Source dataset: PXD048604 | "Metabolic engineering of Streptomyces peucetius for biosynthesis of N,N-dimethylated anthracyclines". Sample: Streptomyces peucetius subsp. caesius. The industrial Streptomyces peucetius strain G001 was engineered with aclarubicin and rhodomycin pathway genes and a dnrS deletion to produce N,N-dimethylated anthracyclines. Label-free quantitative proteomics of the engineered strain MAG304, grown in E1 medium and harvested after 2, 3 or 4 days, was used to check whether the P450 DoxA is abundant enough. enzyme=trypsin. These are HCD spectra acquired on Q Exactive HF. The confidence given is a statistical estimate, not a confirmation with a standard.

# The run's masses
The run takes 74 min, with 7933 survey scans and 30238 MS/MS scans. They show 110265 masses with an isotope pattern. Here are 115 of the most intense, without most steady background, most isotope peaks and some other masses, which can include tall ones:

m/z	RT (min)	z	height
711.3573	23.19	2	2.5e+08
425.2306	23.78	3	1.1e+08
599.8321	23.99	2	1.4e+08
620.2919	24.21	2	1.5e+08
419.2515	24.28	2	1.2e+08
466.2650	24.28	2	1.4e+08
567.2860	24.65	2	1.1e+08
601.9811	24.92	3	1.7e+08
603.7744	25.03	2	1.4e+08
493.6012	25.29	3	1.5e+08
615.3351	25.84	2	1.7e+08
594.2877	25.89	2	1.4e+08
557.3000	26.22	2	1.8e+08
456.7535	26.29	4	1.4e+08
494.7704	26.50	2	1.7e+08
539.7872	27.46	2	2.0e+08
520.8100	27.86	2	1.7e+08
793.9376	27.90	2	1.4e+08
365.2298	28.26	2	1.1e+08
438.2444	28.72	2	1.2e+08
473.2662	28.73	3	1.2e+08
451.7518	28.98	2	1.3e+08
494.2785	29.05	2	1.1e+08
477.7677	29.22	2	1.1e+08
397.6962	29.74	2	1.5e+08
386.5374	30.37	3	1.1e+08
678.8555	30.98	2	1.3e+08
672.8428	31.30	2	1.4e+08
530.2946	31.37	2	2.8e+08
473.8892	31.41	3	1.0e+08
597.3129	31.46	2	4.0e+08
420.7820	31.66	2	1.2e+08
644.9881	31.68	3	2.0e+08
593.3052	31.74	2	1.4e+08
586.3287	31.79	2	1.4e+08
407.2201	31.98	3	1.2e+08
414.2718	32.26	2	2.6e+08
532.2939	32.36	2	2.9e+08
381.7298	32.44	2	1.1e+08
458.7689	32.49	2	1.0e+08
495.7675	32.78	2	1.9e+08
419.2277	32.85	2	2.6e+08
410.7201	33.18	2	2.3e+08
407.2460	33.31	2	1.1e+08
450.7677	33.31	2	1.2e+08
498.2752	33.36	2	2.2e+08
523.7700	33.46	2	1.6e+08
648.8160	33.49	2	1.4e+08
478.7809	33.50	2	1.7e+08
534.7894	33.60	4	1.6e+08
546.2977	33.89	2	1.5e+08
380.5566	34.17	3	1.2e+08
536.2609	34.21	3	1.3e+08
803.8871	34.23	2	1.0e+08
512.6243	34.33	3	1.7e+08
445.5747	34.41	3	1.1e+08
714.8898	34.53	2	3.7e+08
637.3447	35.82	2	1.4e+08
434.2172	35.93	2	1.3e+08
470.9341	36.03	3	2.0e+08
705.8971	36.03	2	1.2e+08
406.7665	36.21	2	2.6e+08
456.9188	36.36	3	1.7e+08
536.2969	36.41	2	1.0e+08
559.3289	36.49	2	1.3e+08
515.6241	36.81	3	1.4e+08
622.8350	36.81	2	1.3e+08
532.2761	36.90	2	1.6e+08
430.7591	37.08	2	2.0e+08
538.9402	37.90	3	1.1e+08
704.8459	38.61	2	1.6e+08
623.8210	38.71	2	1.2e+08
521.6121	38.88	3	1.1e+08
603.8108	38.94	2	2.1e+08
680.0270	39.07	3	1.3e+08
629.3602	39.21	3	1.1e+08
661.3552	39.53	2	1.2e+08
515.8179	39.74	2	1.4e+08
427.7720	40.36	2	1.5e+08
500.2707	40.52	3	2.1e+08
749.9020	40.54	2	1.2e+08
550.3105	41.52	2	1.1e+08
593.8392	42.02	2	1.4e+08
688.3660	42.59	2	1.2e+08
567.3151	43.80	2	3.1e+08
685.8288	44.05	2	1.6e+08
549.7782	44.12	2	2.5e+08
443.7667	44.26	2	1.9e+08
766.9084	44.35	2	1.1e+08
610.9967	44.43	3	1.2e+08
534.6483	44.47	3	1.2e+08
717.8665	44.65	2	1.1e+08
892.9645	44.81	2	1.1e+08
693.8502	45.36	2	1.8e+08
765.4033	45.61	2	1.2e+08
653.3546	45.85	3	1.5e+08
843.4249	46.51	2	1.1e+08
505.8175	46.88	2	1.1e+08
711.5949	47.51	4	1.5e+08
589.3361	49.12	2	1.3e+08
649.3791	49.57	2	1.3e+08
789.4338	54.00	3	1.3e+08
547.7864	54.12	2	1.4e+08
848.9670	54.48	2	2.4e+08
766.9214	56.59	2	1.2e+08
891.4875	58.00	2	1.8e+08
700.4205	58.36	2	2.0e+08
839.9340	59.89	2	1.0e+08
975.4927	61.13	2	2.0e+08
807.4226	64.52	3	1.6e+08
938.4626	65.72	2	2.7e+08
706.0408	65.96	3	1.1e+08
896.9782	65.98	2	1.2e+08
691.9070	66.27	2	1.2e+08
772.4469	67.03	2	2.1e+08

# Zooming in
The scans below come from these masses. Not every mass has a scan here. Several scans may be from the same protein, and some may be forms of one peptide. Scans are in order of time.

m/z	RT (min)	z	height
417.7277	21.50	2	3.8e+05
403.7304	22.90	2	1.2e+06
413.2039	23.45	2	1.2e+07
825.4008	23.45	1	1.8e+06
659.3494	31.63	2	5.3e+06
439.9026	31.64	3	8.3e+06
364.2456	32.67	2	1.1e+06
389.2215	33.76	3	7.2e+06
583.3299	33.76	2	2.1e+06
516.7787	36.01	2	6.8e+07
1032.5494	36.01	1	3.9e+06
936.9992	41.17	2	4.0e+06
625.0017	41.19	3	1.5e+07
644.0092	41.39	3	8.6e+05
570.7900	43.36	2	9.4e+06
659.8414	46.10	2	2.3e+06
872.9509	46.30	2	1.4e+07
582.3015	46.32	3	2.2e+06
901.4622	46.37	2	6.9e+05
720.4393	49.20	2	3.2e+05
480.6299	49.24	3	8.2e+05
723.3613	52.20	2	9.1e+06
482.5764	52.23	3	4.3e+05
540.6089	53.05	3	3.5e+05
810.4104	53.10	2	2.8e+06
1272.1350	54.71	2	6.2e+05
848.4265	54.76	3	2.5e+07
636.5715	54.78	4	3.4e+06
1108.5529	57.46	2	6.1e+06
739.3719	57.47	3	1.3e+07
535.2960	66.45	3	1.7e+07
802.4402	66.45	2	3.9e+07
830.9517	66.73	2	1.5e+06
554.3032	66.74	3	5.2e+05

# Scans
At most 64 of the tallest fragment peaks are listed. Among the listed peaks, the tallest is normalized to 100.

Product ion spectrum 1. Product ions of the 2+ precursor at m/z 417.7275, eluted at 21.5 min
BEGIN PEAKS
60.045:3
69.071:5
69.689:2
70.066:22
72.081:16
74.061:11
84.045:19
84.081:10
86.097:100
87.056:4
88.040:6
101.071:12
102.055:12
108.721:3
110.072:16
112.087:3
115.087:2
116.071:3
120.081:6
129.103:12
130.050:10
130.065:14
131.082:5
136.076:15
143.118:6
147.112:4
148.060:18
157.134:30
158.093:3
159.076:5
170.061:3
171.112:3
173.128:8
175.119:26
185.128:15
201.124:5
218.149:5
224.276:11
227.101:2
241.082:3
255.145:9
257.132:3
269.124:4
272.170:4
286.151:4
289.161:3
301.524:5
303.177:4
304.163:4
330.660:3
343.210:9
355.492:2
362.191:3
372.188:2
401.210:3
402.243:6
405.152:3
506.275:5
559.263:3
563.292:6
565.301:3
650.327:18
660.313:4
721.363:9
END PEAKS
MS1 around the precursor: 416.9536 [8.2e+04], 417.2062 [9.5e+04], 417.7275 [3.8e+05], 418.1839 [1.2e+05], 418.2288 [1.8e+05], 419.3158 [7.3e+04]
Identified fragments: 175.119 is y1 +R; 272.170 is y2 +P; 343.210 is y3 +A; 506.275 is y4 +Y; 650.327 is y6 +SG; 721.363 is y7 +A; 185.128 is b2 +IA; 158.093 is y1-17; 255.145 is y2-17; 157.134 is a2; 131.082 is int. AS-28; 159.076 is int. AS; 60.045 is imm(S); 70.066 is imm(P); 86.097 is imm(L/I); 112.087 is imm(R-17); 136.076 is imm(Y)
ID: IASGYAPR (very high)
Protein: histidine kinase (OGH68_24505, A0ABY6II14)

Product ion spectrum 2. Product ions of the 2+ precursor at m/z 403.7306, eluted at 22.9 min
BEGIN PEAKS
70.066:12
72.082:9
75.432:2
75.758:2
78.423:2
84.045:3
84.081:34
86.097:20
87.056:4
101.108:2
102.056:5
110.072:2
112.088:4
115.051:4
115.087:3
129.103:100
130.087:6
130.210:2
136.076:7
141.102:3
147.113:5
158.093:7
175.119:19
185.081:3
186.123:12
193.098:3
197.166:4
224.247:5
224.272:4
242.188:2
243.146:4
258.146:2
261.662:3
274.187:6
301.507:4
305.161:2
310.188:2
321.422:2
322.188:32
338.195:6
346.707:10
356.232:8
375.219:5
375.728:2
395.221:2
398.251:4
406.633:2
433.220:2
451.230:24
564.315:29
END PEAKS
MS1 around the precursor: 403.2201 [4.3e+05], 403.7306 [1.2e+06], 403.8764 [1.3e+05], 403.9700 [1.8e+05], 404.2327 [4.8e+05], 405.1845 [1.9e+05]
Identified fragments: 175.119 is y1 +R; 322.188 is y2 +F; 451.230 is y3 +E; 564.315 is y4 +I; 346.707 is y5^2 +K; 375.219 is y6^2 +G; 115.051 is b2 +GG; 243.146 is b3 +K; 356.232 is b4 +I; 158.093 is y1-17; 305.161 is y2-17; 433.220 is y3-18; 338.195 is y5-17^2; 87.056 is a2; 395.221 is p-17^2; 186.123 is int. GK; 242.188 is int. KI; 84.045 is imm(E-18); 84.081 is imm(K-17); 86.097 is imm(L/I); 101.108 is imm(K); 102.056 is imm(E); 112.088 is imm(R-17)
ID: GGKIEFR (very high)
Protein: Large ribosomal subunit protein uL1 (rplA, A0ABY6I9X2)

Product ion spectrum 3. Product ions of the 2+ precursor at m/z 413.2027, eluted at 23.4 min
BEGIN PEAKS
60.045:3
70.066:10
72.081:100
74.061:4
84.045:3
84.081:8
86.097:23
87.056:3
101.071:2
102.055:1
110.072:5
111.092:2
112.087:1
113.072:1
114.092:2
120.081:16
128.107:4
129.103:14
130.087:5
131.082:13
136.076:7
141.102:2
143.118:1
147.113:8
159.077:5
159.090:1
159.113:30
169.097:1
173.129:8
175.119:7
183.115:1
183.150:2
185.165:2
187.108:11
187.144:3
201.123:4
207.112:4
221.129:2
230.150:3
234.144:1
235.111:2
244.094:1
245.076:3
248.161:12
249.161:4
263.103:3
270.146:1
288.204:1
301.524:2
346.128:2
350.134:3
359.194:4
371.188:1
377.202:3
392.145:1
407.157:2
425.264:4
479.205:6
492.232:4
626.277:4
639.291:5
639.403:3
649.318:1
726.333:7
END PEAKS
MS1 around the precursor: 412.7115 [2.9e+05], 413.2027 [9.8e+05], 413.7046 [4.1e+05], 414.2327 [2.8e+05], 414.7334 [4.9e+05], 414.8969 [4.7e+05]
Identified fragments: 147.113 is y1 +K; 248.161 is y2 +T; 377.202 is y3 +E; 492.232 is y4 +D; 639.291 is y5 +F; 726.333 is y6 +S; 187.108 is b2 +VS; 129.103 is y1-18; 130.087 is y1-17; 230.150 is y2-18; 359.194 is y3-18; 169.097 is b2-18; 159.113 is a2; 245.076 is int. DE; 263.103 is int. FD; 346.128 is int. DET; 350.134 is int. SFD; 392.145 is int. FDE; 60.045 is imm(S); 72.081 is imm(V); 74.061 is imm(T); 84.045 is imm(E-18); 84.081 is imm(K-17); 102.055 is imm(E); 120.081 is imm(F)
ID: VSFDETK (very high)
Protein: Large ribosomal subunit protein uL1 (rplA, A0ABY6I9X2)

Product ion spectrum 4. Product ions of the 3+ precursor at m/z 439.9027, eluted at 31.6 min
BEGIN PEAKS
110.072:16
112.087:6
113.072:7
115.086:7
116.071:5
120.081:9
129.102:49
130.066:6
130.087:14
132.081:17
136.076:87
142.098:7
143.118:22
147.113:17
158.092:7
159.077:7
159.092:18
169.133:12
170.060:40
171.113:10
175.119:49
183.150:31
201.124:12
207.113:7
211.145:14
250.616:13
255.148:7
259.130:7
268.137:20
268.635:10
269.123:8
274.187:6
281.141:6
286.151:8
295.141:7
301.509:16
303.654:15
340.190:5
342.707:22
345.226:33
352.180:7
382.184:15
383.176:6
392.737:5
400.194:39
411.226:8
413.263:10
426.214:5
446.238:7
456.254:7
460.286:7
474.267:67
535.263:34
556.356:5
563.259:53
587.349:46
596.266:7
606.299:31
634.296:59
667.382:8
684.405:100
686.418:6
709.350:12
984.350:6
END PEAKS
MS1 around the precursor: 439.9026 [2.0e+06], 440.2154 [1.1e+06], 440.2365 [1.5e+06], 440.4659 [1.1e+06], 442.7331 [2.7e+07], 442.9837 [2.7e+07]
Identified fragments: 175.119 is y1 +R; 274.187 is y2 +V; 345.226 is y3 +A; 474.267 is y4 +E; 587.349 is y5 +L; 684.405 is y6 +P; 342.707 is y6^2; 286.151 is b2 +ER; 400.194 is b3 +N; 563.259 is b4 +Y; 634.296 is b5 +A; 158.092 is y1-17; 456.254 is y4-18; 667.382 is y6-17; 268.137 is b2-18; 269.123 is b2-17; 382.184 is b3-18; 535.263 is a4; 606.299 is a5; 143.118 is int. AV-28; 171.113 is int. AV; 183.150 is int. PL-28; 211.145 is int. PL; 411.226 is int. APLE; 112.087 is imm(R-17); 136.076 is imm(Y)
ID: ERNYAPLEAVR (very high)
Protein: Large ribosomal subunit protein uL1 (rplA, A0ABY6I9X2)

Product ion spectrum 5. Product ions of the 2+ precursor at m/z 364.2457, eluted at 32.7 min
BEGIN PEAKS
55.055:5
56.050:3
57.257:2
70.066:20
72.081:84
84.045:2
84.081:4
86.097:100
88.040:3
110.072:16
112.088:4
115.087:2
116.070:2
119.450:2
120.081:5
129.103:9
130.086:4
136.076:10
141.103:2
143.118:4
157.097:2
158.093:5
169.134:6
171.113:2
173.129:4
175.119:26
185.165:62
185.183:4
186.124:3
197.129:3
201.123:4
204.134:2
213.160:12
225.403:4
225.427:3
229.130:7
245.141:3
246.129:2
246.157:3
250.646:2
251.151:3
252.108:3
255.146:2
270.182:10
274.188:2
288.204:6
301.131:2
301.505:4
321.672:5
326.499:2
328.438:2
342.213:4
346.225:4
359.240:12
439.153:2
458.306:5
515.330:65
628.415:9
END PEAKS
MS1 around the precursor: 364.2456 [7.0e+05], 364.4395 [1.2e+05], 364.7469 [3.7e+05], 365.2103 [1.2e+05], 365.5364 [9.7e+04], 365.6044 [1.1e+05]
Identified fragments: 175.119 is y1 +R; 246.157 is y2 +A; 359.240 is y3 +I; 458.306 is y4 +V; 515.330 is y5 +G; 628.415 is y6 +L; 213.160 is b2 +VL; 270.182 is b3 +G; 158.093 is y1-17; 229.130 is y2-17; 342.213 is y3-17; 185.165 is a2; 129.103 is int. GV-28; 143.118 is int. LG-28; 157.097 is int. GV; 171.113 is int. LG; 72.081 is imm(V); 86.097 is imm(L/I); 112.088 is imm(R-17)
ID: VLGVIAR (very high)
Protein: histidine kinase (OGH68_24505, A0ABY6II14)

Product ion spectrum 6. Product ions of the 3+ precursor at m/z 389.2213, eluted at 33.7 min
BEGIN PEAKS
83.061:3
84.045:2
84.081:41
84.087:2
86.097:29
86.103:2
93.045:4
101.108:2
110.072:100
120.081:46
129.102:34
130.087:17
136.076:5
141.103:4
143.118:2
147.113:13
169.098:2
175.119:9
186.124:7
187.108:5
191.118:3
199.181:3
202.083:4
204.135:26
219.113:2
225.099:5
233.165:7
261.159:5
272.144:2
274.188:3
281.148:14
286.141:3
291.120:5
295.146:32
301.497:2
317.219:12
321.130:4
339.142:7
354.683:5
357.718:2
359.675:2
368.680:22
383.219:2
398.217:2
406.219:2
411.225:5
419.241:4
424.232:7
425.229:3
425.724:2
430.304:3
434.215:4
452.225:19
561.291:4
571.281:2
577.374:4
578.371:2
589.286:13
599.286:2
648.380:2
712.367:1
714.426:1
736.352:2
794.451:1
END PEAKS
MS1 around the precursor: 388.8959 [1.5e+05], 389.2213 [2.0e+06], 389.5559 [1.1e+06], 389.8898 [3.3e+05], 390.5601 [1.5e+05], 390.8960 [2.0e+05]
Identified fragments: 147.113 is y1 +K; 204.135 is y2 +G; 317.219 is y3 +I; 430.304 is y4 +I; 577.374 is y5 +F; 714.426 is y6 +H; 357.718 is y6^2; 225.099 is b2 +HS; 339.142 is b3 +N; 452.225 is b4 +L; 589.286 is b5 +H; 295.146 is b5^2; 736.352 is b6 +F; 368.680 is b6^2; 129.102 is y1-18; 130.087 is y1-17; 186.124 is y2-18; 187.108 is y2-17; 321.130 is b3-18; 434.215 is b4-18; 286.141 is b5-18^2; 359.675 is b6-18^2; 424.232 is a4; 561.291 is a5; 383.219 is p-18^3; 202.083 is int. SN; 233.165 is int. FI-28; 261.159 is int. FI; 398.217 is int. LHF; 84.081 is imm(K-17); 86.097 is imm(L/I); 101.108 is imm(K); 110.072 is imm(H); 120.081 is imm(F)
ID: HSNLHFIIGK (very high)
Protein: Large ribosomal subunit protein uL1 (rplA, A0ABY6I9X2)

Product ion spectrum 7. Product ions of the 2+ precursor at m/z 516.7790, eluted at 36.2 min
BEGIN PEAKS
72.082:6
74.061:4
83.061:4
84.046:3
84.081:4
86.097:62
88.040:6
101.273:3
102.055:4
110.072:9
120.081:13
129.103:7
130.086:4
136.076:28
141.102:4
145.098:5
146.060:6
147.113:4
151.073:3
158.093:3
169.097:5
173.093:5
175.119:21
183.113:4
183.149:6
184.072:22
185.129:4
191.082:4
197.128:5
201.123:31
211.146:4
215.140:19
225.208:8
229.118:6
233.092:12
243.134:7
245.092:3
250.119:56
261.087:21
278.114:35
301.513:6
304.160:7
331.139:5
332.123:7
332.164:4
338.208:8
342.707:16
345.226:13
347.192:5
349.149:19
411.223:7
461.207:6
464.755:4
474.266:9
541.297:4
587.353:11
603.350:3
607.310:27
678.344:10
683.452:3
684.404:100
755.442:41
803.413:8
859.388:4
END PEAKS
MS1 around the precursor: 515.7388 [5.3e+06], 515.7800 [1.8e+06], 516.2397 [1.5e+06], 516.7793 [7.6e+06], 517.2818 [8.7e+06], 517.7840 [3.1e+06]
Against scan 4, the neutral mass is about 285.14 Da lighter. Recurring here: scan 4's y1, y3, y4, y5, y6 and y6^2. Moved by the same mass: scan 4's b4 to 278.114 (b2 here), b5 to 349.149 (b3 here).
Identified fragments: 175.119 is y1 +R; 345.226 is y3 +AV; 474.266 is y4 +E; 587.353 is y5 +L; 684.404 is y6 +P; 342.707 is y6^2; 755.442 is y7 +A; 278.114 is b2 +NY; 349.149 is b3 +A; 158.093 is y1-17; 261.087 is b2-17; 331.139 is b3-18; 332.123 is b3-17; 250.119 is a2; 141.102 is int. AP-28; 169.097 is int. AP; 183.149 is int. PL-28; 211.146 is int. PL; 215.140 is int. LE-28; 243.134 is int. LE; 332.164 is int. YAP; 411.223 is int. APLE; 72.082 is imm(V); 84.046 is imm(E-18); 86.097 is imm(L/I); 102.055 is imm(E); 136.076 is imm(Y)
ID: NYAPLEAVR (very high)
Protein: Large ribosomal subunit protein uL1 (rplA, A0ABY6I9X2)

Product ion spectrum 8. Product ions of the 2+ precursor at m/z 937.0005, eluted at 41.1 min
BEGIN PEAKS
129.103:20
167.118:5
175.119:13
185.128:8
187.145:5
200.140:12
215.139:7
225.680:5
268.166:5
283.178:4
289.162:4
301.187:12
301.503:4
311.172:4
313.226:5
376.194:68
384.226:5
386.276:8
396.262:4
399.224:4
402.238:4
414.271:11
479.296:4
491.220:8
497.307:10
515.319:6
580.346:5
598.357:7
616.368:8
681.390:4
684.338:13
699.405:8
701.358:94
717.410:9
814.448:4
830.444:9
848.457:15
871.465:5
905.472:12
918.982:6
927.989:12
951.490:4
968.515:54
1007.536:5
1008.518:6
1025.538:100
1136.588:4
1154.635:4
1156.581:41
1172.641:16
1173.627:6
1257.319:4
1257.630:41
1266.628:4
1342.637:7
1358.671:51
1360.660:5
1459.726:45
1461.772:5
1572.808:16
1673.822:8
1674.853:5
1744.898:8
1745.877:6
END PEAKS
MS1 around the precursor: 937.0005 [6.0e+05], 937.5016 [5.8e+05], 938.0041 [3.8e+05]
Identified fragments: 175.119 is y1 +R; 289.162 is y2 +N; 376.194 is y3 +S; 491.220 is y4 +D; 701.358 is y6 +PL; 814.448 is y7 +I; 871.465 is y8 +G; 968.515 is y9 +P; 1025.538 is y10 +G; 1156.581 is y11 +M; 1257.630 is y12 +T; 1358.671 is y13 +T; 1459.726 is y14 +T; 1572.808 is y15 +L; 1744.898 is y17 +AT; 200.140 is b2 +KA; 301.187 is b3 +T; 414.271 is b4 +L; 515.319 is b5 +T; 616.368 is b6 +T; 717.410 is b7 +T; 848.457 is b8 +M; 905.472 is b9 +G; 1172.641 is b12 +PGI; 684.338 is y6-17; 951.490 is y9-17; 1007.536 is y10-18; 1008.518 is y10-17; 283.178 is b3-18; 396.262 is b4-18; 497.307 is b5-18; 598.357 is b6-18; 699.405 is b7-18; 830.444 is b8-18; 1154.635 is b12-18; 386.276 is a4; 927.989 is p-18^2; 187.145 is int. TL-28; 215.139 is int. TL; 268.166 is int. PGI
ID: KATLTTTMGPGIPLDSNR (very high)
Protein: Large ribosomal subunit protein uL1 (rplA, A0ABY6I9X2)

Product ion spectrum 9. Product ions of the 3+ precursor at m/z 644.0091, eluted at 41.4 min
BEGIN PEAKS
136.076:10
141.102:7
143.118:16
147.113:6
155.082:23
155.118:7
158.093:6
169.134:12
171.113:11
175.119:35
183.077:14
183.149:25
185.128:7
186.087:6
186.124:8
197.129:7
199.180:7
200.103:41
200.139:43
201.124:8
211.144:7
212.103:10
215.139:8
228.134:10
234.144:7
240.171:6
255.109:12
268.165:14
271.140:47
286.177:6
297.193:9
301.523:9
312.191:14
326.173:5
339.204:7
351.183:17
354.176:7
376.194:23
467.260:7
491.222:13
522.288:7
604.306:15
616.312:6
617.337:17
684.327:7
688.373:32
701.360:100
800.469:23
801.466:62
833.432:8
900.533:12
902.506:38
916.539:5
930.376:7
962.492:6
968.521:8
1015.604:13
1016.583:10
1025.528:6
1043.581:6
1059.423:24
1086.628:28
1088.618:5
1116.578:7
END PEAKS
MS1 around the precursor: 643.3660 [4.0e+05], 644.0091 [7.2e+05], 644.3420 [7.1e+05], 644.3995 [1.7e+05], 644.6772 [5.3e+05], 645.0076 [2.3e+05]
Identified fragments: 175.119 is y1 +R; 376.194 is y3 +SN; 491.222 is y4 +D; 604.306 is y5 +L; 701.360 is y6 +P; 351.183 is y6^2; 968.521 is y9 +PGI; 962.492 is b9; 1116.578 is b11 +PG; 158.093 is y1-17; 684.327 is y6-17; 212.103 is int. GPG; 268.165 is int. PGI; 286.177 is int. ATL; 326.173 is int. PLD
ID: K(+57.02)ATLTTTMGPGIPLDSNR (low); else (+57.02)-KATLTTTMGPGIPLDSNR (very low)
Protein: Large ribosomal subunit protein uL1 (rplA, A0ABY6I9X2), if the peptide is right

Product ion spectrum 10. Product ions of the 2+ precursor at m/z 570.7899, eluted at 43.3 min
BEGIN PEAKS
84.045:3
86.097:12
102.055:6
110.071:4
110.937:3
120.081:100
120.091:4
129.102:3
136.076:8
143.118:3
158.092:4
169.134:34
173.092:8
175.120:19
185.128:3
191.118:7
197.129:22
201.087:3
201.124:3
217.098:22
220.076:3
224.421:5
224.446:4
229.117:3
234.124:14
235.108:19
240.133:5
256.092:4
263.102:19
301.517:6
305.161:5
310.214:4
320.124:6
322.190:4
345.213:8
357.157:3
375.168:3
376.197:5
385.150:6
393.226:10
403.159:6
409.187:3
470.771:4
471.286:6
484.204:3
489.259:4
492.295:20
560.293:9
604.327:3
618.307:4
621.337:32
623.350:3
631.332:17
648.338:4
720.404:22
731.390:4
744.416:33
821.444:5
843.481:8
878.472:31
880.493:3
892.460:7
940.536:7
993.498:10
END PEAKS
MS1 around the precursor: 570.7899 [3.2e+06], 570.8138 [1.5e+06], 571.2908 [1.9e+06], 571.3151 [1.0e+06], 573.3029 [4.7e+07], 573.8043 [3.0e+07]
Identified fragments: 175.120 is y1 +R; 322.190 is y2 +F; 393.226 is y3 +A; 492.295 is y4 +V; 621.337 is y5 +E; 720.404 is y6 +V; 821.444 is y7 +T; 878.472 is y8 +G; 993.498 is y9 +D; 263.102 is b2 +FD; 320.124 is b3 +G; 158.092 is y1-17; 305.161 is y2-17; 376.197 is y3-17; 403.159 is b4-18; 235.108 is a2; 201.124 is int. TV; 229.117 is int. VE; 84.045 is imm(E-18); 102.055 is imm(E); 120.081 is imm(F)
ID: FDGTVEVAFR (very high)
Protein: Large ribosomal subunit protein uL1 (rplA, A0ABY6I9X2)
Likely also present: AEPVLAAWQR (2+), giving 201.087 is b2; 489.259 is y3; 560.293 is y4; 631.332 is y5; 744.416 is y6; 843.481 is y7; 940.536 is y8

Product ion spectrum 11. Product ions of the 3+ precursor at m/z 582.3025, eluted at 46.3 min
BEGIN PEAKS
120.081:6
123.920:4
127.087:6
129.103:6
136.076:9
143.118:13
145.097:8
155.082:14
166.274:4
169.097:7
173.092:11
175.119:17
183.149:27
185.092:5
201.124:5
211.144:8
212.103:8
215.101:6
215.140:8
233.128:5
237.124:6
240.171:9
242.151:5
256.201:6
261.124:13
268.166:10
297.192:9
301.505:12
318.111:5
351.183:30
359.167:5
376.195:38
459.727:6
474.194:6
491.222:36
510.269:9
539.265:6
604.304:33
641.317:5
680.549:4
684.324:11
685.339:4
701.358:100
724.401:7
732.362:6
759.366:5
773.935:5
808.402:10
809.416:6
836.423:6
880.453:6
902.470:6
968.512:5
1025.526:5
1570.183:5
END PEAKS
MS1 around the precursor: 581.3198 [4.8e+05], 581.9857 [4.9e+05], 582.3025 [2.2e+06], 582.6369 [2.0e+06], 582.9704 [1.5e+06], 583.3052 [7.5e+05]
Relative to scan 8, this peptide measures about 128.10 Da lighter. Shared peaks include that scan's y1, y3, y4, y6 and y9.
Identified fragments: 175.119 is y1 +R; 376.195 is y3 +SN; 491.222 is y4 +D; 604.304 is y5 +L; 701.358 is y6 +P; 351.183 is y6^2; 968.512 is y9 +PGI; 173.092 is b2 +AT; 359.167 is y3-17; 474.194 is y4-17; 155.082 is b2-18; 268.166 is b3-18; 759.366 is b8-18; 145.097 is a2; 183.149 is int. IP-28; 211.144 is int. IP; 212.103 is int. GPG; 215.140 is int. TL
ID: ATLTTTMGPGIPLDSNR (very high)
Protein: Large ribosomal subunit protein uL1 (rplA, A0ABY6I9X2)

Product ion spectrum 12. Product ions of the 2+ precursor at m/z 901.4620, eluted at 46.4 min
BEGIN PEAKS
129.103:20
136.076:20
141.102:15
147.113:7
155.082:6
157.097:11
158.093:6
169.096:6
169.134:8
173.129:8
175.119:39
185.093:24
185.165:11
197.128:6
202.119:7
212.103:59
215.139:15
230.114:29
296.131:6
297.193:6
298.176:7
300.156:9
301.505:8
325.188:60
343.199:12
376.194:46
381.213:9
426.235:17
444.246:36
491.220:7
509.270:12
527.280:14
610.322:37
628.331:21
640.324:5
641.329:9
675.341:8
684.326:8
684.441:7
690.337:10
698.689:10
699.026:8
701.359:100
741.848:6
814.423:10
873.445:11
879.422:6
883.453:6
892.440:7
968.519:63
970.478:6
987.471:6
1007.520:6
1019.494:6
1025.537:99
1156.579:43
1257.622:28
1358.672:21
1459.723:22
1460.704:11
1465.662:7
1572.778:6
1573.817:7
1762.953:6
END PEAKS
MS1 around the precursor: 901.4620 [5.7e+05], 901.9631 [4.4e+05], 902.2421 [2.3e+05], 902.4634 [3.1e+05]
Relative to scan 11, this peptide measures about 57.02 Da heavier. The peaks in common include scan 11's y1, y3, y4, y6 and y9. Moved by the same mass: scan 11's b2 to 230.114.
Identified fragments: 175.119 is y1 +R; 376.194 is y3 +SN; 491.220 is y4 +D; 701.359 is y6 +PL; 968.519 is y9 +PGI; 1025.537 is y10 +G; 1156.579 is y11 +M; 1257.622 is y12 +T; 1358.672 is y13 +T; 1459.723 is y14 +T; 230.114 is b2 +(+57.02)-AT; 343.199 is b3 +L; 444.246 is b4 +T; 158.093 is y1-17; 684.326 is y6-17; 1007.520 is y10-18; 212.103 is b2-18; 325.188 is b3-18; 426.235 is b4-18; 527.280 is b5-18; 628.331 is b6-18; 202.119 is a2; 155.082 is int. GP; 197.128 is int. TL-18; 215.139 is int. TL
ID: (+57.02)-ATLTTTMGPGIPLDSNR (moderate)
Protein: Large ribosomal subunit protein uL1 (rplA, A0ABY6I9X2), if the peptide is right

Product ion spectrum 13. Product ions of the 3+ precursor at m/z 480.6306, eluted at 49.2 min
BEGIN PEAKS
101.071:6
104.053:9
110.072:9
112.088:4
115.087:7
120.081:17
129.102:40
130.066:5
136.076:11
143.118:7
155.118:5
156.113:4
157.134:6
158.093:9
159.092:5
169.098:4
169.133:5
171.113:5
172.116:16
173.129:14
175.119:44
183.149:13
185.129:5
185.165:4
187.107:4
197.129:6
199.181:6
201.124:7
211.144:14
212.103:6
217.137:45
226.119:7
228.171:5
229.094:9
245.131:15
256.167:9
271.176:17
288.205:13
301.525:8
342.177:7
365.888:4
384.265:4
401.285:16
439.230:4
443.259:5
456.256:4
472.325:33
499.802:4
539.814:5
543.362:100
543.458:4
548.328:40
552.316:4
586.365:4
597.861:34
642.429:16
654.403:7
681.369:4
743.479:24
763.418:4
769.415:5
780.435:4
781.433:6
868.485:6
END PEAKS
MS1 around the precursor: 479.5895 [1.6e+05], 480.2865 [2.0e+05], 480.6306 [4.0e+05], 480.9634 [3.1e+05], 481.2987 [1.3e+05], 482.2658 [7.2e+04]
Identified fragments: 175.119 is y1 +R; 288.205 is y2 +L; 401.285 is y3 +L; 472.325 is y4 +A; 543.362 is y5 +A; 642.429 is y6 +V; 743.479 is y7 +T; 228.171 is b2 +VK; 456.256 is b4 +NN; 158.093 is y1-17; 271.176 is y2-17; 384.265 is y3-17; 211.144 is b2-17; 439.230 is b4-17; 552.316 is b5-17; 780.435 is b7-18; 143.118 is int. VA-28; 157.134 is int. AL-28; 171.113 is int. VA; 173.129 is int. TV-28; 185.129 is int. AL; 201.124 is int. TV; 229.094 is int. NN; 256.167 is int. AAL; 342.177 is int. NNL; 101.071 is imm(Q); 112.088 is imm(R-17)
ID: VKNNLQTVAALLR (very high)
Protein: histidine kinase (OGH68_24505, A0ABY6II14)

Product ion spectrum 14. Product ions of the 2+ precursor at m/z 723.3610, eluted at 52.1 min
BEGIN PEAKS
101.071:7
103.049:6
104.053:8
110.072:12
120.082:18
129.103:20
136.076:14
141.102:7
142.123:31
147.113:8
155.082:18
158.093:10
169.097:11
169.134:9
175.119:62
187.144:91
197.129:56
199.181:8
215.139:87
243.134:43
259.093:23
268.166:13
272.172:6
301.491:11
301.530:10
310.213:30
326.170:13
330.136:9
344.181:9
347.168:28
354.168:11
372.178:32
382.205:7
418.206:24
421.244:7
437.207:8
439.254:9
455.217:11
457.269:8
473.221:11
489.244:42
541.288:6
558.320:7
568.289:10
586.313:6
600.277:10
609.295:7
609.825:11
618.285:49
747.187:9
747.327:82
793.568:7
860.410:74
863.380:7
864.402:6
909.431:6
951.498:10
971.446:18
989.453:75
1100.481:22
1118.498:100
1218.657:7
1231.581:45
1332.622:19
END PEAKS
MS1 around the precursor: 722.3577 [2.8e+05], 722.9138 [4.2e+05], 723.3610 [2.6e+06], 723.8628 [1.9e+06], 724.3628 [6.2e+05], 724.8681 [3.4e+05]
Identified fragments: 175.119 is y1 +R; 347.168 is y3 +GD; 418.206 is y4 +A; 489.244 is y5 +A; 618.285 is y6 +E; 747.327 is y7 +E; 860.410 is y8 +L; 989.453 is y9 +E; 1118.498 is y10 +E; 1231.581 is y11 +I; 1332.622 is y12 +T; 215.139 is b2 +IT; 457.269 is b4 +IE; 586.313 is b5 +E; 158.093 is y1-17; 600.277 is y6-18; 971.446 is y9-18; 1100.481 is y10-18; 197.129 is b2-18; 310.213 is b3-18; 439.254 is b4-18; 187.144 is a2; 243.134 is int. IE; 259.093 is int. EE; 326.170 is int. TIE-18; 344.181 is int. TIE; 354.168 is int. IEE-18; 372.178 is int. IEE; 473.221 is int. TIEE
ID: ITIEELEEAAGDR (very high)

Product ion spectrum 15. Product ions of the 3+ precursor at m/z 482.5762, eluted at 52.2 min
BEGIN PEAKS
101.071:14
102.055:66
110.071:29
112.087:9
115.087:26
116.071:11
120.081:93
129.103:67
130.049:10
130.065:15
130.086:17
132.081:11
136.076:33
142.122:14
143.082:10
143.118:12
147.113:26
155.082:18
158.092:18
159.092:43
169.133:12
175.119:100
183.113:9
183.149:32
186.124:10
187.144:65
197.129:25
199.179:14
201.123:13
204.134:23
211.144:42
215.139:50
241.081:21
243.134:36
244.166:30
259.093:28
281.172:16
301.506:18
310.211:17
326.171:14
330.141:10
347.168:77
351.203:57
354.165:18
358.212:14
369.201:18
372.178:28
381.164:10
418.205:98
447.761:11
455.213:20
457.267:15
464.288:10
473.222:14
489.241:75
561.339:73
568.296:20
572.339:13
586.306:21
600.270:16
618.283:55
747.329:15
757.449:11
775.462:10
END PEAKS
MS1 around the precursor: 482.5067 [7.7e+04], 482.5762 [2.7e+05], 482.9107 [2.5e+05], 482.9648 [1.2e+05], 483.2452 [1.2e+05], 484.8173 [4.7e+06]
The same neutral mass as scan 14, in a different charge state and at about the same time. Shared peaks include scan 14's b4, b5, y1, y3, y4, y5, y6 and y7.
Identified fragments: 175.119 is y1 +R; 347.168 is y3 +GD; 418.205 is y4 +A; 489.241 is y5 +A; 618.283 is y6 +E; 747.329 is y7 +E; 215.139 is b2 +IT; 457.267 is b4 +IE; 586.306 is b5 +E; 158.092 is y1-17; 330.141 is y3-17; 600.270 is y6-18; 197.129 is b2-18; 310.211 is b3-18; 568.296 is b5-18; 187.144 is a2; 354.165 is int. IEE-18; 372.178 is int. IEE; 473.222 is int. TIEE; 102.055 is imm(E); 112.087 is imm(R-17)
ID: ITIEELEEAAGDR (very high)

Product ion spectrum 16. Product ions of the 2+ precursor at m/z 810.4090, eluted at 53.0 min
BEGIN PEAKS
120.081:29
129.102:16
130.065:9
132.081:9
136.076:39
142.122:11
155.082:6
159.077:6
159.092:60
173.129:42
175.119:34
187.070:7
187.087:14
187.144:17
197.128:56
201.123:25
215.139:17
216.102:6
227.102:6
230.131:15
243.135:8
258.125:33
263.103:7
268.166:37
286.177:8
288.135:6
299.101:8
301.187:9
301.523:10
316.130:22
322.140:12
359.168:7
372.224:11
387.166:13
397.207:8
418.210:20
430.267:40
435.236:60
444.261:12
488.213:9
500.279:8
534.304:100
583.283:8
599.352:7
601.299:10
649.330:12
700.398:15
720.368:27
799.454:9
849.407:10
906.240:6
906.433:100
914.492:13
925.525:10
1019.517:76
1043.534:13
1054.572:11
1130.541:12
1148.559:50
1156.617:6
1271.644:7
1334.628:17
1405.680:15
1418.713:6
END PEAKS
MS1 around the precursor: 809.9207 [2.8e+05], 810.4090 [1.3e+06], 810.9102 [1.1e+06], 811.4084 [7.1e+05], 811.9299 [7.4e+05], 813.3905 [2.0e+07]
Identified fragments: 175.119 is y1 +R; 435.236 is y3 +PY; 534.304 is y4 +V; 649.330 is y5 +D; 720.368 is y6 +A; 849.407 is y7 +E; 906.433 is y8 +G; 1019.517 is y9 +L; 1148.559 is y10 +E; 1334.628 is y11 +W; 1405.680 is y12 +A; 215.139 is b2 +LT; 286.177 is b3 +A; 601.299 is b5 +WE; 418.210 is y3-17; 1130.541 is y10-18; 197.128 is b2-18; 268.166 is b3-18; 583.283 is b5-18; 187.144 is a2; 159.077 is int. GE-28; 187.070 is int. GE; 230.131 is int. AW-28; 243.135 is int. EL; 258.125 is int. AW; 288.135 is int. WE-28; 316.130 is int. WE; 387.166 is int. AWE; 488.213 is int. TAWE; 136.076 is imm(Y); 159.092 is imm(W)
ID: LTAWELGEADVPYR (very high)
Likely also present: TVFDLEDVTVQAGPK (2+), giving 201.123 is b2; 301.187 is y3; 372.224 is y4; 599.352 is y6; 700.398 is y7; 914.492 is y9; 1043.534 is y10; 1156.617 is y11; 1271.644 is y12; 1418.713 is y13

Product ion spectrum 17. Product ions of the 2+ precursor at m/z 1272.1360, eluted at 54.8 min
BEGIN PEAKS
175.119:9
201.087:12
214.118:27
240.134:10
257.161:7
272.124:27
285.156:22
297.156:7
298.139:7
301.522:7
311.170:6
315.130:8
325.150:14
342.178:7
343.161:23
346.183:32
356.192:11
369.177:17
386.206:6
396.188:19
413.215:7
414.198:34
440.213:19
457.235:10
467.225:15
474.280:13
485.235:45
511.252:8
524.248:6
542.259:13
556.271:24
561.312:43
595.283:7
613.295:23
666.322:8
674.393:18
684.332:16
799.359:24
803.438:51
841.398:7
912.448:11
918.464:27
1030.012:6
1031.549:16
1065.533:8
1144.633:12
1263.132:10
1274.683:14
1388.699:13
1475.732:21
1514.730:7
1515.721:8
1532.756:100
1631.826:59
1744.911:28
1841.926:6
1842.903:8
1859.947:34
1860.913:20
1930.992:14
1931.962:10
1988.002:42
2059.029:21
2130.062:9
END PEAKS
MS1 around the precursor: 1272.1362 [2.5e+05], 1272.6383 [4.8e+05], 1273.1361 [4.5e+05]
Identified fragments: 175.119 is y1 +R; 346.183 is y3 +GN; 474.280 is y4 +K; 561.312 is y5 +S; 674.393 is y6 +I; 803.438 is y7 +E; 918.464 is y8 +D; 1031.549 is y9 +I; 1144.633 is y10 +L; 1388.699 is y12 +DE; 1475.732 is y13 +S; 1532.756 is y14 +G; 1631.826 is y15 +V; 1744.911 is y16 +I; 1859.947 is y17 +D; 1988.002 is y19 +GA; 2059.029 is y20 +A; 1030.012 is y20^2; 2130.062 is y21 +A; 1065.533 is y21^2; 214.118 is b3 +AAA; 285.156 is b4 +A; 414.198 is b5 +E; 485.235 is b6 +A; 556.271 is b7 +A; 613.295 is b8 +G; 684.332 is b9 +A; 799.359 is b10 +D; 912.448 is b11 +I; 1515.721 is y14-17; 1841.926 is y17-18; 1842.903 is y17-17; 396.188 is b5-18; 467.225 is b6-18; 595.283 is b8-18; 666.322 is b9-18; 257.161 is a4; 386.206 is a5; 1263.132 is p-18^2; 201.087 is int. AE; 272.124 is int. AAE; 315.130 is int. AGAD; 343.161 is int. AAAE
ID: AAAAEAAGADIVGSDELIDEISKGNR (very high)
Protein: Large ribosomal subunit protein uL1 (rplA, A0ABY6I9X2)

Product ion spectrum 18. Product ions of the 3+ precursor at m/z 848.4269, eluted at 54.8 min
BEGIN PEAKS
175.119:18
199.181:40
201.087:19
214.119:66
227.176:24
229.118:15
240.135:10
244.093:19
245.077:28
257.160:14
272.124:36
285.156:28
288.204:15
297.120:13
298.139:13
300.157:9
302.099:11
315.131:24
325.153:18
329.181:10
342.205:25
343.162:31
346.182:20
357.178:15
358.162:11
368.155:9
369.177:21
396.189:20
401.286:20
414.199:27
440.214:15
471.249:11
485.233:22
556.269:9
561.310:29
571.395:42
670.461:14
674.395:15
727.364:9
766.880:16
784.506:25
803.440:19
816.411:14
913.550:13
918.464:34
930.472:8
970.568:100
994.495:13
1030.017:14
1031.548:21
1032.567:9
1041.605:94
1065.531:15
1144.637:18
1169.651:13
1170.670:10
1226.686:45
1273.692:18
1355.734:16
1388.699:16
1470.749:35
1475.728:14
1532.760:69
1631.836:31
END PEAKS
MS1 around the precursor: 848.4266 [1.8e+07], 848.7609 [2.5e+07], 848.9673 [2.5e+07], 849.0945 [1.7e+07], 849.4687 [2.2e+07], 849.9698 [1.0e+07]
Same neutral mass as scan 17, at another charge and at about the same time. The peaks in common include that scan's y9, y10, y12, y13, y14, y15, y20^2 and y21^2.
Identified fragments: 175.119 is y1 +R; 346.182 is y3 +GN; 561.310 is y5 +SK; 674.395 is y6 +I; 803.440 is y7 +E; 918.464 is y8 +D; 1031.548 is y9 +I; 1144.637 is y10 +L; 1273.692 is y11 +E; 1388.699 is y12 +D; 1475.728 is y13 +S; 1532.760 is y14 +G; 766.880 is y14^2; 1631.836 is y15 +V; 816.411 is y15^2; 930.472 is y17^2 +DI; 994.495 is y19^2 +GA; 1030.017 is y20^2 +A; 1065.531 is y21^2 +A; 214.119 is b3 +AAA; 285.156 is b4 +A; 414.199 is b5 +E; 485.233 is b6 +A; 556.269 is b7 +A; 329.181 is y6-17^2; 396.189 is b5-18; 257.160 is a4; 244.093 is int. GAD; 272.124 is int. AAE; 300.157 is int. ADI; 315.131 is int. AGAD; 342.205 is int. LID; 343.162 is int. AAAE; 357.178 is int. GADI; 358.162 is int. DEL; 471.249 is int. DELI
ID: AAAAEAAGADIVGSDELIDEISKGNR (very high)
Protein: Large ribosomal subunit protein uL1 (rplA, A0ABY6I9X2)

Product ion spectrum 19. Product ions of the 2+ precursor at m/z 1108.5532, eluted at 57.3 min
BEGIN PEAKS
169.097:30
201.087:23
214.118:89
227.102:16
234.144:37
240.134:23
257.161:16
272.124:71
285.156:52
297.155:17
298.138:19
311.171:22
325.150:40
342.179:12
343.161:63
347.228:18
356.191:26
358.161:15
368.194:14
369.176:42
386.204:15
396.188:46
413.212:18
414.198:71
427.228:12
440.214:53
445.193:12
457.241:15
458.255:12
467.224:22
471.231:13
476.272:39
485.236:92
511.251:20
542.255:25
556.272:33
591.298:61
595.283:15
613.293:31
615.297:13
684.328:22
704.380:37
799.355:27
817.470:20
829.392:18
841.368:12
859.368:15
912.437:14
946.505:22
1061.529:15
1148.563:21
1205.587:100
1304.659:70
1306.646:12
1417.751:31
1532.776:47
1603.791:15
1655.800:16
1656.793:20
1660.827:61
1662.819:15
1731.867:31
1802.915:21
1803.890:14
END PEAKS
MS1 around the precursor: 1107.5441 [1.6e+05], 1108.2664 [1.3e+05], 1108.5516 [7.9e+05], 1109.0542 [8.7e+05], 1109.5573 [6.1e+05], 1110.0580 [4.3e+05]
Compared with scan 17, the neutral mass is about 327.17 Da lighter. Shared peaks include that scan's b4, b5, b6, b7, b8, b9, b10 and b11. Moved by the same mass: scan 17's y5 to 234.144 (y2 here), y6 to 347.228 (y3 here), y7 to 476.272 (y4 here), y8 to 591.298 (y5 here), y9 to 704.380 (y6 here).
Identified fragments: 234.144 is y2 +SK; 347.228 is y3 +I; 476.272 is y4 +E; 591.298 is y5 +D; 704.380 is y6 +I; 817.470 is y7 +L; 946.505 is y8 +E; 1061.529 is y9 +D; 1148.563 is y10 +S; 1205.587 is y11 +G; 1304.659 is y12 +V; 1417.751 is y13 +I; 1532.776 is y14 +D; 1603.791 is y15 +A; 1660.827 is y16 +G; 1731.867 is y17 +A; 1802.915 is y18 +A; 214.118 is b3 +AAA; 285.156 is b4 +A; 414.198 is b5 +E; 485.236 is b6 +A; 556.272 is b7 +A; 613.293 is b8 +G; 684.328 is b9 +A; 799.355 is b10 +D; 912.437 is b11 +I; 458.255 is y4-18; 396.188 is b5-18; 467.224 is b6-18; 595.283 is b8-18; 257.161 is a4; 386.204 is a5; 457.241 is a6; 201.087 is int. AE; 272.124 is int. AAE; 343.161 is int. AAAE; 358.161 is int. DEL; 445.193 is int. SDEL
ID: AAAAEAAGADIVGSDELIDEISK (very high)
Protein: Large ribosomal subunit protein uL1 (rplA, A0ABY6I9X2)

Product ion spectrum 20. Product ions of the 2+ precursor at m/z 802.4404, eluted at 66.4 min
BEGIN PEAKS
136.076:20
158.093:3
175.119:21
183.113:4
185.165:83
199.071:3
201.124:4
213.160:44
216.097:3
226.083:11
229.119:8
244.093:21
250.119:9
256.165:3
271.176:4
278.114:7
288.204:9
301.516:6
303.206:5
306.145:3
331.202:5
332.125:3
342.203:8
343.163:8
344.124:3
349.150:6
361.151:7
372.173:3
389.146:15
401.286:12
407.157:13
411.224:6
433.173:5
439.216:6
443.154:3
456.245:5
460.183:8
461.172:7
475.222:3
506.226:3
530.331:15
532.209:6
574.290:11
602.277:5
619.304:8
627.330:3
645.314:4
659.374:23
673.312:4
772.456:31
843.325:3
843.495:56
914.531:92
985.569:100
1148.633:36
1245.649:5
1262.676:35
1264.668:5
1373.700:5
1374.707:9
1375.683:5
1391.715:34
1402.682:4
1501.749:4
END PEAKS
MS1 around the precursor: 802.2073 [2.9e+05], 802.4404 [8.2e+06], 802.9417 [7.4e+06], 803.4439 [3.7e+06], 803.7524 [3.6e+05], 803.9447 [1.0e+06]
Identified fragments: 175.119 is y1 +R; 288.204 is y2 +L; 401.286 is y3 +I; 530.331 is y4 +E; 659.374 is y5 +E; 772.456 is y6 +L; 843.495 is y7 +A; 914.531 is y8 +A; 985.569 is y9 +A; 1148.633 is y10 +Y; 1262.676 is y11 +N; 1391.715 is y12 +E; 213.160 is b2 +LV; 342.203 is b3 +E; 456.245 is b4 +N; 619.304 is b5 +Y; 158.093 is y1-17; 271.176 is y2-17; 1245.649 is y11-17; 1373.700 is y12-18; 439.216 is b4-17; 602.277 is b5-17; 185.165 is a2; 201.124 is int. VE-28; 216.097 is int. EN-28; 226.083 is int. EN-18; 229.119 is int. VE; 244.093 is int. EN; 250.119 is int. NY-28; 256.165 is int. AAL; 278.114 is int. NY; 306.145 is int. YAA; 343.163 is int. VEN; 349.150 is int. NYA; 389.146 is int. ENY-18; 407.157 is int. ENY; 506.226 is int. VENY; 136.076 is imm(Y)
ID: LVENYAAALEEILR (very high)
Protein: Large ribosomal subunit protein uL1 (rplA, A0ABY6I9X2)

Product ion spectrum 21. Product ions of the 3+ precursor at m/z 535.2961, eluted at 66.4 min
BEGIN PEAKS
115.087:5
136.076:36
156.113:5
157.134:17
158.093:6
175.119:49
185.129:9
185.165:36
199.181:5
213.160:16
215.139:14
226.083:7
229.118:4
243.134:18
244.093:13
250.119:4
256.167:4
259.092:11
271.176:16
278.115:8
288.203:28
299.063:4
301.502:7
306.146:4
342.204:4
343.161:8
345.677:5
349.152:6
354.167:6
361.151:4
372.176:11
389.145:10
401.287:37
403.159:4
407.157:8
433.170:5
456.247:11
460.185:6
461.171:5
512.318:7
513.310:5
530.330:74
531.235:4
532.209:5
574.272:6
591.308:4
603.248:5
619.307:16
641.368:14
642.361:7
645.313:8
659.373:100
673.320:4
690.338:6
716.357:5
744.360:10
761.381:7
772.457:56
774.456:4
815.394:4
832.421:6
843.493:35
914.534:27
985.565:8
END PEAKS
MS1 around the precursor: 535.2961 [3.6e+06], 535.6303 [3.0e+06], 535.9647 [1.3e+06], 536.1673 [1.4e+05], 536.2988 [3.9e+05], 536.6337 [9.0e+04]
The same neutral mass as scan 20, at another charge and at about the same time. Recurring here: scan 20's y2, y3, y4, y5, y6, y7, y8 and y9.
Identified fragments: 175.119 is y1 +R; 288.203 is y2 +L; 401.287 is y3 +I; 530.330 is y4 +E; 659.373 is y5 +E; 772.457 is y6 +L; 843.493 is y7 +A; 914.534 is y8 +A; 985.565 is y9 +A; 213.160 is b2 +LV; 342.204 is b3 +E; 456.247 is b4 +N; 619.307 is b5 +Y; 761.381 is b7 +AA; 832.421 is b8 +A; 158.093 is y1-17; 271.176 is y2-17; 512.318 is y4-18; 641.368 is y5-18; 673.320 is b6-17; 744.360 is b7-17; 815.394 is b8-17; 185.165 is a2; 157.134 is int. AL-28; 185.129 is int. AL; 215.139 is int. LE-28; 226.083 is int. EN-18; 229.118 is int. VE; 243.134 is int. LE; 244.093 is int. EN; 250.119 is int. NY-28; 256.167 is int. AAL; 259.092 is int. EE; 278.115 is int. NY; 306.146 is int. YAA; 343.161 is int. VEN; 349.152 is int. NYA; 354.167 is int. LEE-18; 372.176 is int. LEE; 389.145 is int. ENY-18; 407.157 is int. ENY; 136.076 is imm(Y)
ID: LVENYAAALEEILR (very high)
Protein: Large ribosomal subunit protein uL1 (rplA, A0ABY6I9X2)

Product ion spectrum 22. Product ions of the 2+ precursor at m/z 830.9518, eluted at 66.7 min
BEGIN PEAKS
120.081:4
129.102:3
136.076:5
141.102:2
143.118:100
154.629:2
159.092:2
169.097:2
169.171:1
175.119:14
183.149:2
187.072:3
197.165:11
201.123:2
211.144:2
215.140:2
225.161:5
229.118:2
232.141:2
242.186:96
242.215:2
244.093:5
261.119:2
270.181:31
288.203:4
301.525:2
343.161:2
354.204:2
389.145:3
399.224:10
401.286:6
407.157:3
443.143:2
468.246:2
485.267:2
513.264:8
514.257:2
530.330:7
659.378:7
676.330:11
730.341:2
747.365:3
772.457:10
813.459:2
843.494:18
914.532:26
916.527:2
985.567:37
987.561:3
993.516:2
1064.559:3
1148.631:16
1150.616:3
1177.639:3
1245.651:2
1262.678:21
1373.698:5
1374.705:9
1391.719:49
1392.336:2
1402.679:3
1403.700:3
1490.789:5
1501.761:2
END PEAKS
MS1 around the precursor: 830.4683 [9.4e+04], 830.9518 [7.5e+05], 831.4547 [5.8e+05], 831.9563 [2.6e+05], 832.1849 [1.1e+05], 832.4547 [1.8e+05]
Relative to scan 21, this peptide measures about 57.02 Da heavier. The peaks in common include scan 21's y2, y3, y4, y5, y6, y7, y8 and y9. Moved by the same mass: scan 21's b2 to 270.181, b3 to 399.224, b4 to 513.264, b5 to 676.330.
Identified fragments: 175.119 is y1 +R; 288.203 is y2 +L; 401.286 is y3 +I; 530.330 is y4 +E; 659.378 is y5 +E; 772.457 is y6 +L; 843.494 is y7 +A; 914.532 is y8 +A; 985.567 is y9 +A; 1148.631 is y10 +Y; 1262.678 is y11 +N; 1391.719 is y12 +E; 1490.789 is y13 +V; 270.181 is b2 +(+57.02)-LV; 399.224 is b3 +E; 513.264 is b4 +N; 676.330 is b5 +Y; 747.365 is b6 +A; 1373.698 is b12; 1245.651 is y11-17; 730.341 is b6-17; 143.118 is a1; 242.186 is a2; 201.123 is int. VE-28; 229.118 is int. VE; 244.093 is int. EN; 343.161 is int. VEN; 389.145 is int. ENY-18; 407.157 is int. ENY; 136.076 is imm(Y)
ID: (+57.02)-LVENYAAALEEILR (moderate)
Protein: Large ribosomal subunit protein uL1 (rplA, A0ABY6I9X2), if the peptide is right

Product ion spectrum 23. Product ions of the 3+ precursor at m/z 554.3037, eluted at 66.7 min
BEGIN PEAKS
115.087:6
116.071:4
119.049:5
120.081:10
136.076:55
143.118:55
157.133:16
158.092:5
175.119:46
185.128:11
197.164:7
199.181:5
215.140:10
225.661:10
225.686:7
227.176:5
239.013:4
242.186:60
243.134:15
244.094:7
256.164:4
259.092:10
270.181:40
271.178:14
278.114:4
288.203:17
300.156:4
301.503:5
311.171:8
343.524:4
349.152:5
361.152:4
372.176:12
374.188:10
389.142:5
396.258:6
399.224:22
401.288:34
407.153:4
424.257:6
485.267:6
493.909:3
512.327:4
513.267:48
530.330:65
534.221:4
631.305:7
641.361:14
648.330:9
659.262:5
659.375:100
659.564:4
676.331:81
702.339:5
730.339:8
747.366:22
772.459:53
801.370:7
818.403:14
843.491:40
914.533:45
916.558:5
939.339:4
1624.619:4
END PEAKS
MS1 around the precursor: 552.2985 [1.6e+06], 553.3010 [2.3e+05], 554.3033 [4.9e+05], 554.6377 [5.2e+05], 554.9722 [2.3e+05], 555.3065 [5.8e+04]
Against scan 21, the neutral mass is about 57.02 Da heavier. Shared peaks include that scan's y1, y2, y3, y4, y5, y6, y7 and y8. Shifted by that mass: that scan's b2 to 270.181, b3 to 399.224, b4 to 513.267, b5 to 676.331, b7 to 818.403.
Identified fragments: 175.119 is y1 +R; 288.203 is y2 +L; 401.288 is y3 +I; 530.330 is y4 +E; 659.375 is y5 +E; 772.459 is y6 +L; 843.491 is y7 +A; 914.533 is y8 +A; 270.181 is b2 +(+57.02)-LV; 399.224 is b3 +E; 513.267 is b4 +N; 676.331 is b5 +Y; 747.366 is b6 +A; 818.403 is b7 +A; 158.092 is y1-17; 271.178 is y2-17; 641.361 is y5-18; 730.339 is b6-17; 801.370 is b7-17; 143.118 is a1; 242.186 is a2; 157.133 is int. AL-28; 185.128 is int. AL; 199.181 is int. IL-28; 215.140 is int. LE-28; 227.176 is int. IL; 243.134 is int. LE; 244.094 is int. EN; 256.164 is int. AAL; 259.092 is int. EE; 278.114 is int. NY; 349.152 is int. NYA; 372.176 is int. LEE; 389.142 is int. ENY-18; 407.153 is int. ENY; 136.076 is imm(Y)
ID: (+57.02)-LVENYAAALEEILR (moderate)
Protein: Large ribosomal subunit protein uL1 (rplA, A0ABY6I9X2), if the peptide is right

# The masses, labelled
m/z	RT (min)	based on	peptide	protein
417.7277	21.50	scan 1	IASGYAPR	histidine kinase (A0ABY6II14)
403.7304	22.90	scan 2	GGKIEFR	rplA
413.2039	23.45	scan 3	VSFDETK	rplA
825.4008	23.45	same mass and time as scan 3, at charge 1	VSFDETK	rplA
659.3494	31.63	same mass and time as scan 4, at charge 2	ERNYAPLEAVR	rplA
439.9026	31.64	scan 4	ERNYAPLEAVR	rplA
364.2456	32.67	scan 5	VLGVIAR	histidine kinase (A0ABY6II14)
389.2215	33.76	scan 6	HSNLHFIIGK	rplA
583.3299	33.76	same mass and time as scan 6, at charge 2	HSNLHFIIGK	rplA
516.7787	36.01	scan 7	NYAPLEAVR	rplA
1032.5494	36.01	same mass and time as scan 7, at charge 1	NYAPLEAVR	rplA
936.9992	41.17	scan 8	KATLTTTMGPGIPLDSNR	rplA
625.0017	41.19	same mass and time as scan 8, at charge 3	KATLTTTMGPGIPLDSNR	rplA
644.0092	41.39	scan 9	K(+57.02)ATLTTTMGPGIPLDSNR (only a guess)	rplA, if the peptide is right
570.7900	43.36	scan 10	FDGTVEVAFR	rplA
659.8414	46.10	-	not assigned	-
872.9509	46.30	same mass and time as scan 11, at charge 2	ATLTTTMGPGIPLDSNR	rplA
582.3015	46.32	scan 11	ATLTTTMGPGIPLDSNR	rplA
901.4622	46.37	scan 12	(+57.02)-ATLTTTMGPGIPLDSNR (uncertain)	rplA, if the peptide is right
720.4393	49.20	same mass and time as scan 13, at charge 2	VKNNLQTVAALLR	histidine kinase (A0ABY6II14)
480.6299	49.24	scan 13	VKNNLQTVAALLR	histidine kinase (A0ABY6II14)
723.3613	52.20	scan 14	ITIEELEEAAGDR	-
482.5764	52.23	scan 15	ITIEELEEAAGDR	-
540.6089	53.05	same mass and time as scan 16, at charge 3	LTAWELGEADVPYR	-
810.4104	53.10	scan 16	LTAWELGEADVPYR	-
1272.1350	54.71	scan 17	AAAAEAAGADIVGSDELIDEISKGNR	rplA
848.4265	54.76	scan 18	AAAAEAAGADIVGSDELIDEISKGNR	rplA
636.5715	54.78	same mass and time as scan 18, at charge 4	AAAAEAAGADIVGSDELIDEISKGNR	rplA
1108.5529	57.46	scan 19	AAAAEAAGADIVGSDELIDEISK	rplA
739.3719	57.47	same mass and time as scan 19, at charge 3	AAAAEAAGADIVGSDELIDEISK	rplA
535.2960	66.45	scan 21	LVENYAAALEEILR	rplA
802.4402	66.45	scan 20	LVENYAAALEEILR	rplA
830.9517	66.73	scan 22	(+57.02)-LVENYAAALEEILR (uncertain)	rplA, if the peptide is right
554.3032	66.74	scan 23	(+57.02)-LVENYAAALEEILR (uncertain)	rplA, if the peptide is right

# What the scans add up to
- Scans 1, 5 and 13: 3 peptides of histidine kinase (OGH68_24505, A0ABY6II14). These scans cover residues 117-123, 230-237 and 295-307 of its 491 residues.
- Scans 2, 3, 4, 6, 7, 8, 10, 11, 17, 18, 19, 20 and 21: 11 peptides of Large ribosomal subunit protein uL1 (rplA, A0ABY6I9X2). These scans cover residues 17-27, 37-46, 83-108, 159-165, 169-199 and 212-229 of its 242 residues. Scans 9, 12, 22 and 23 may belong here too.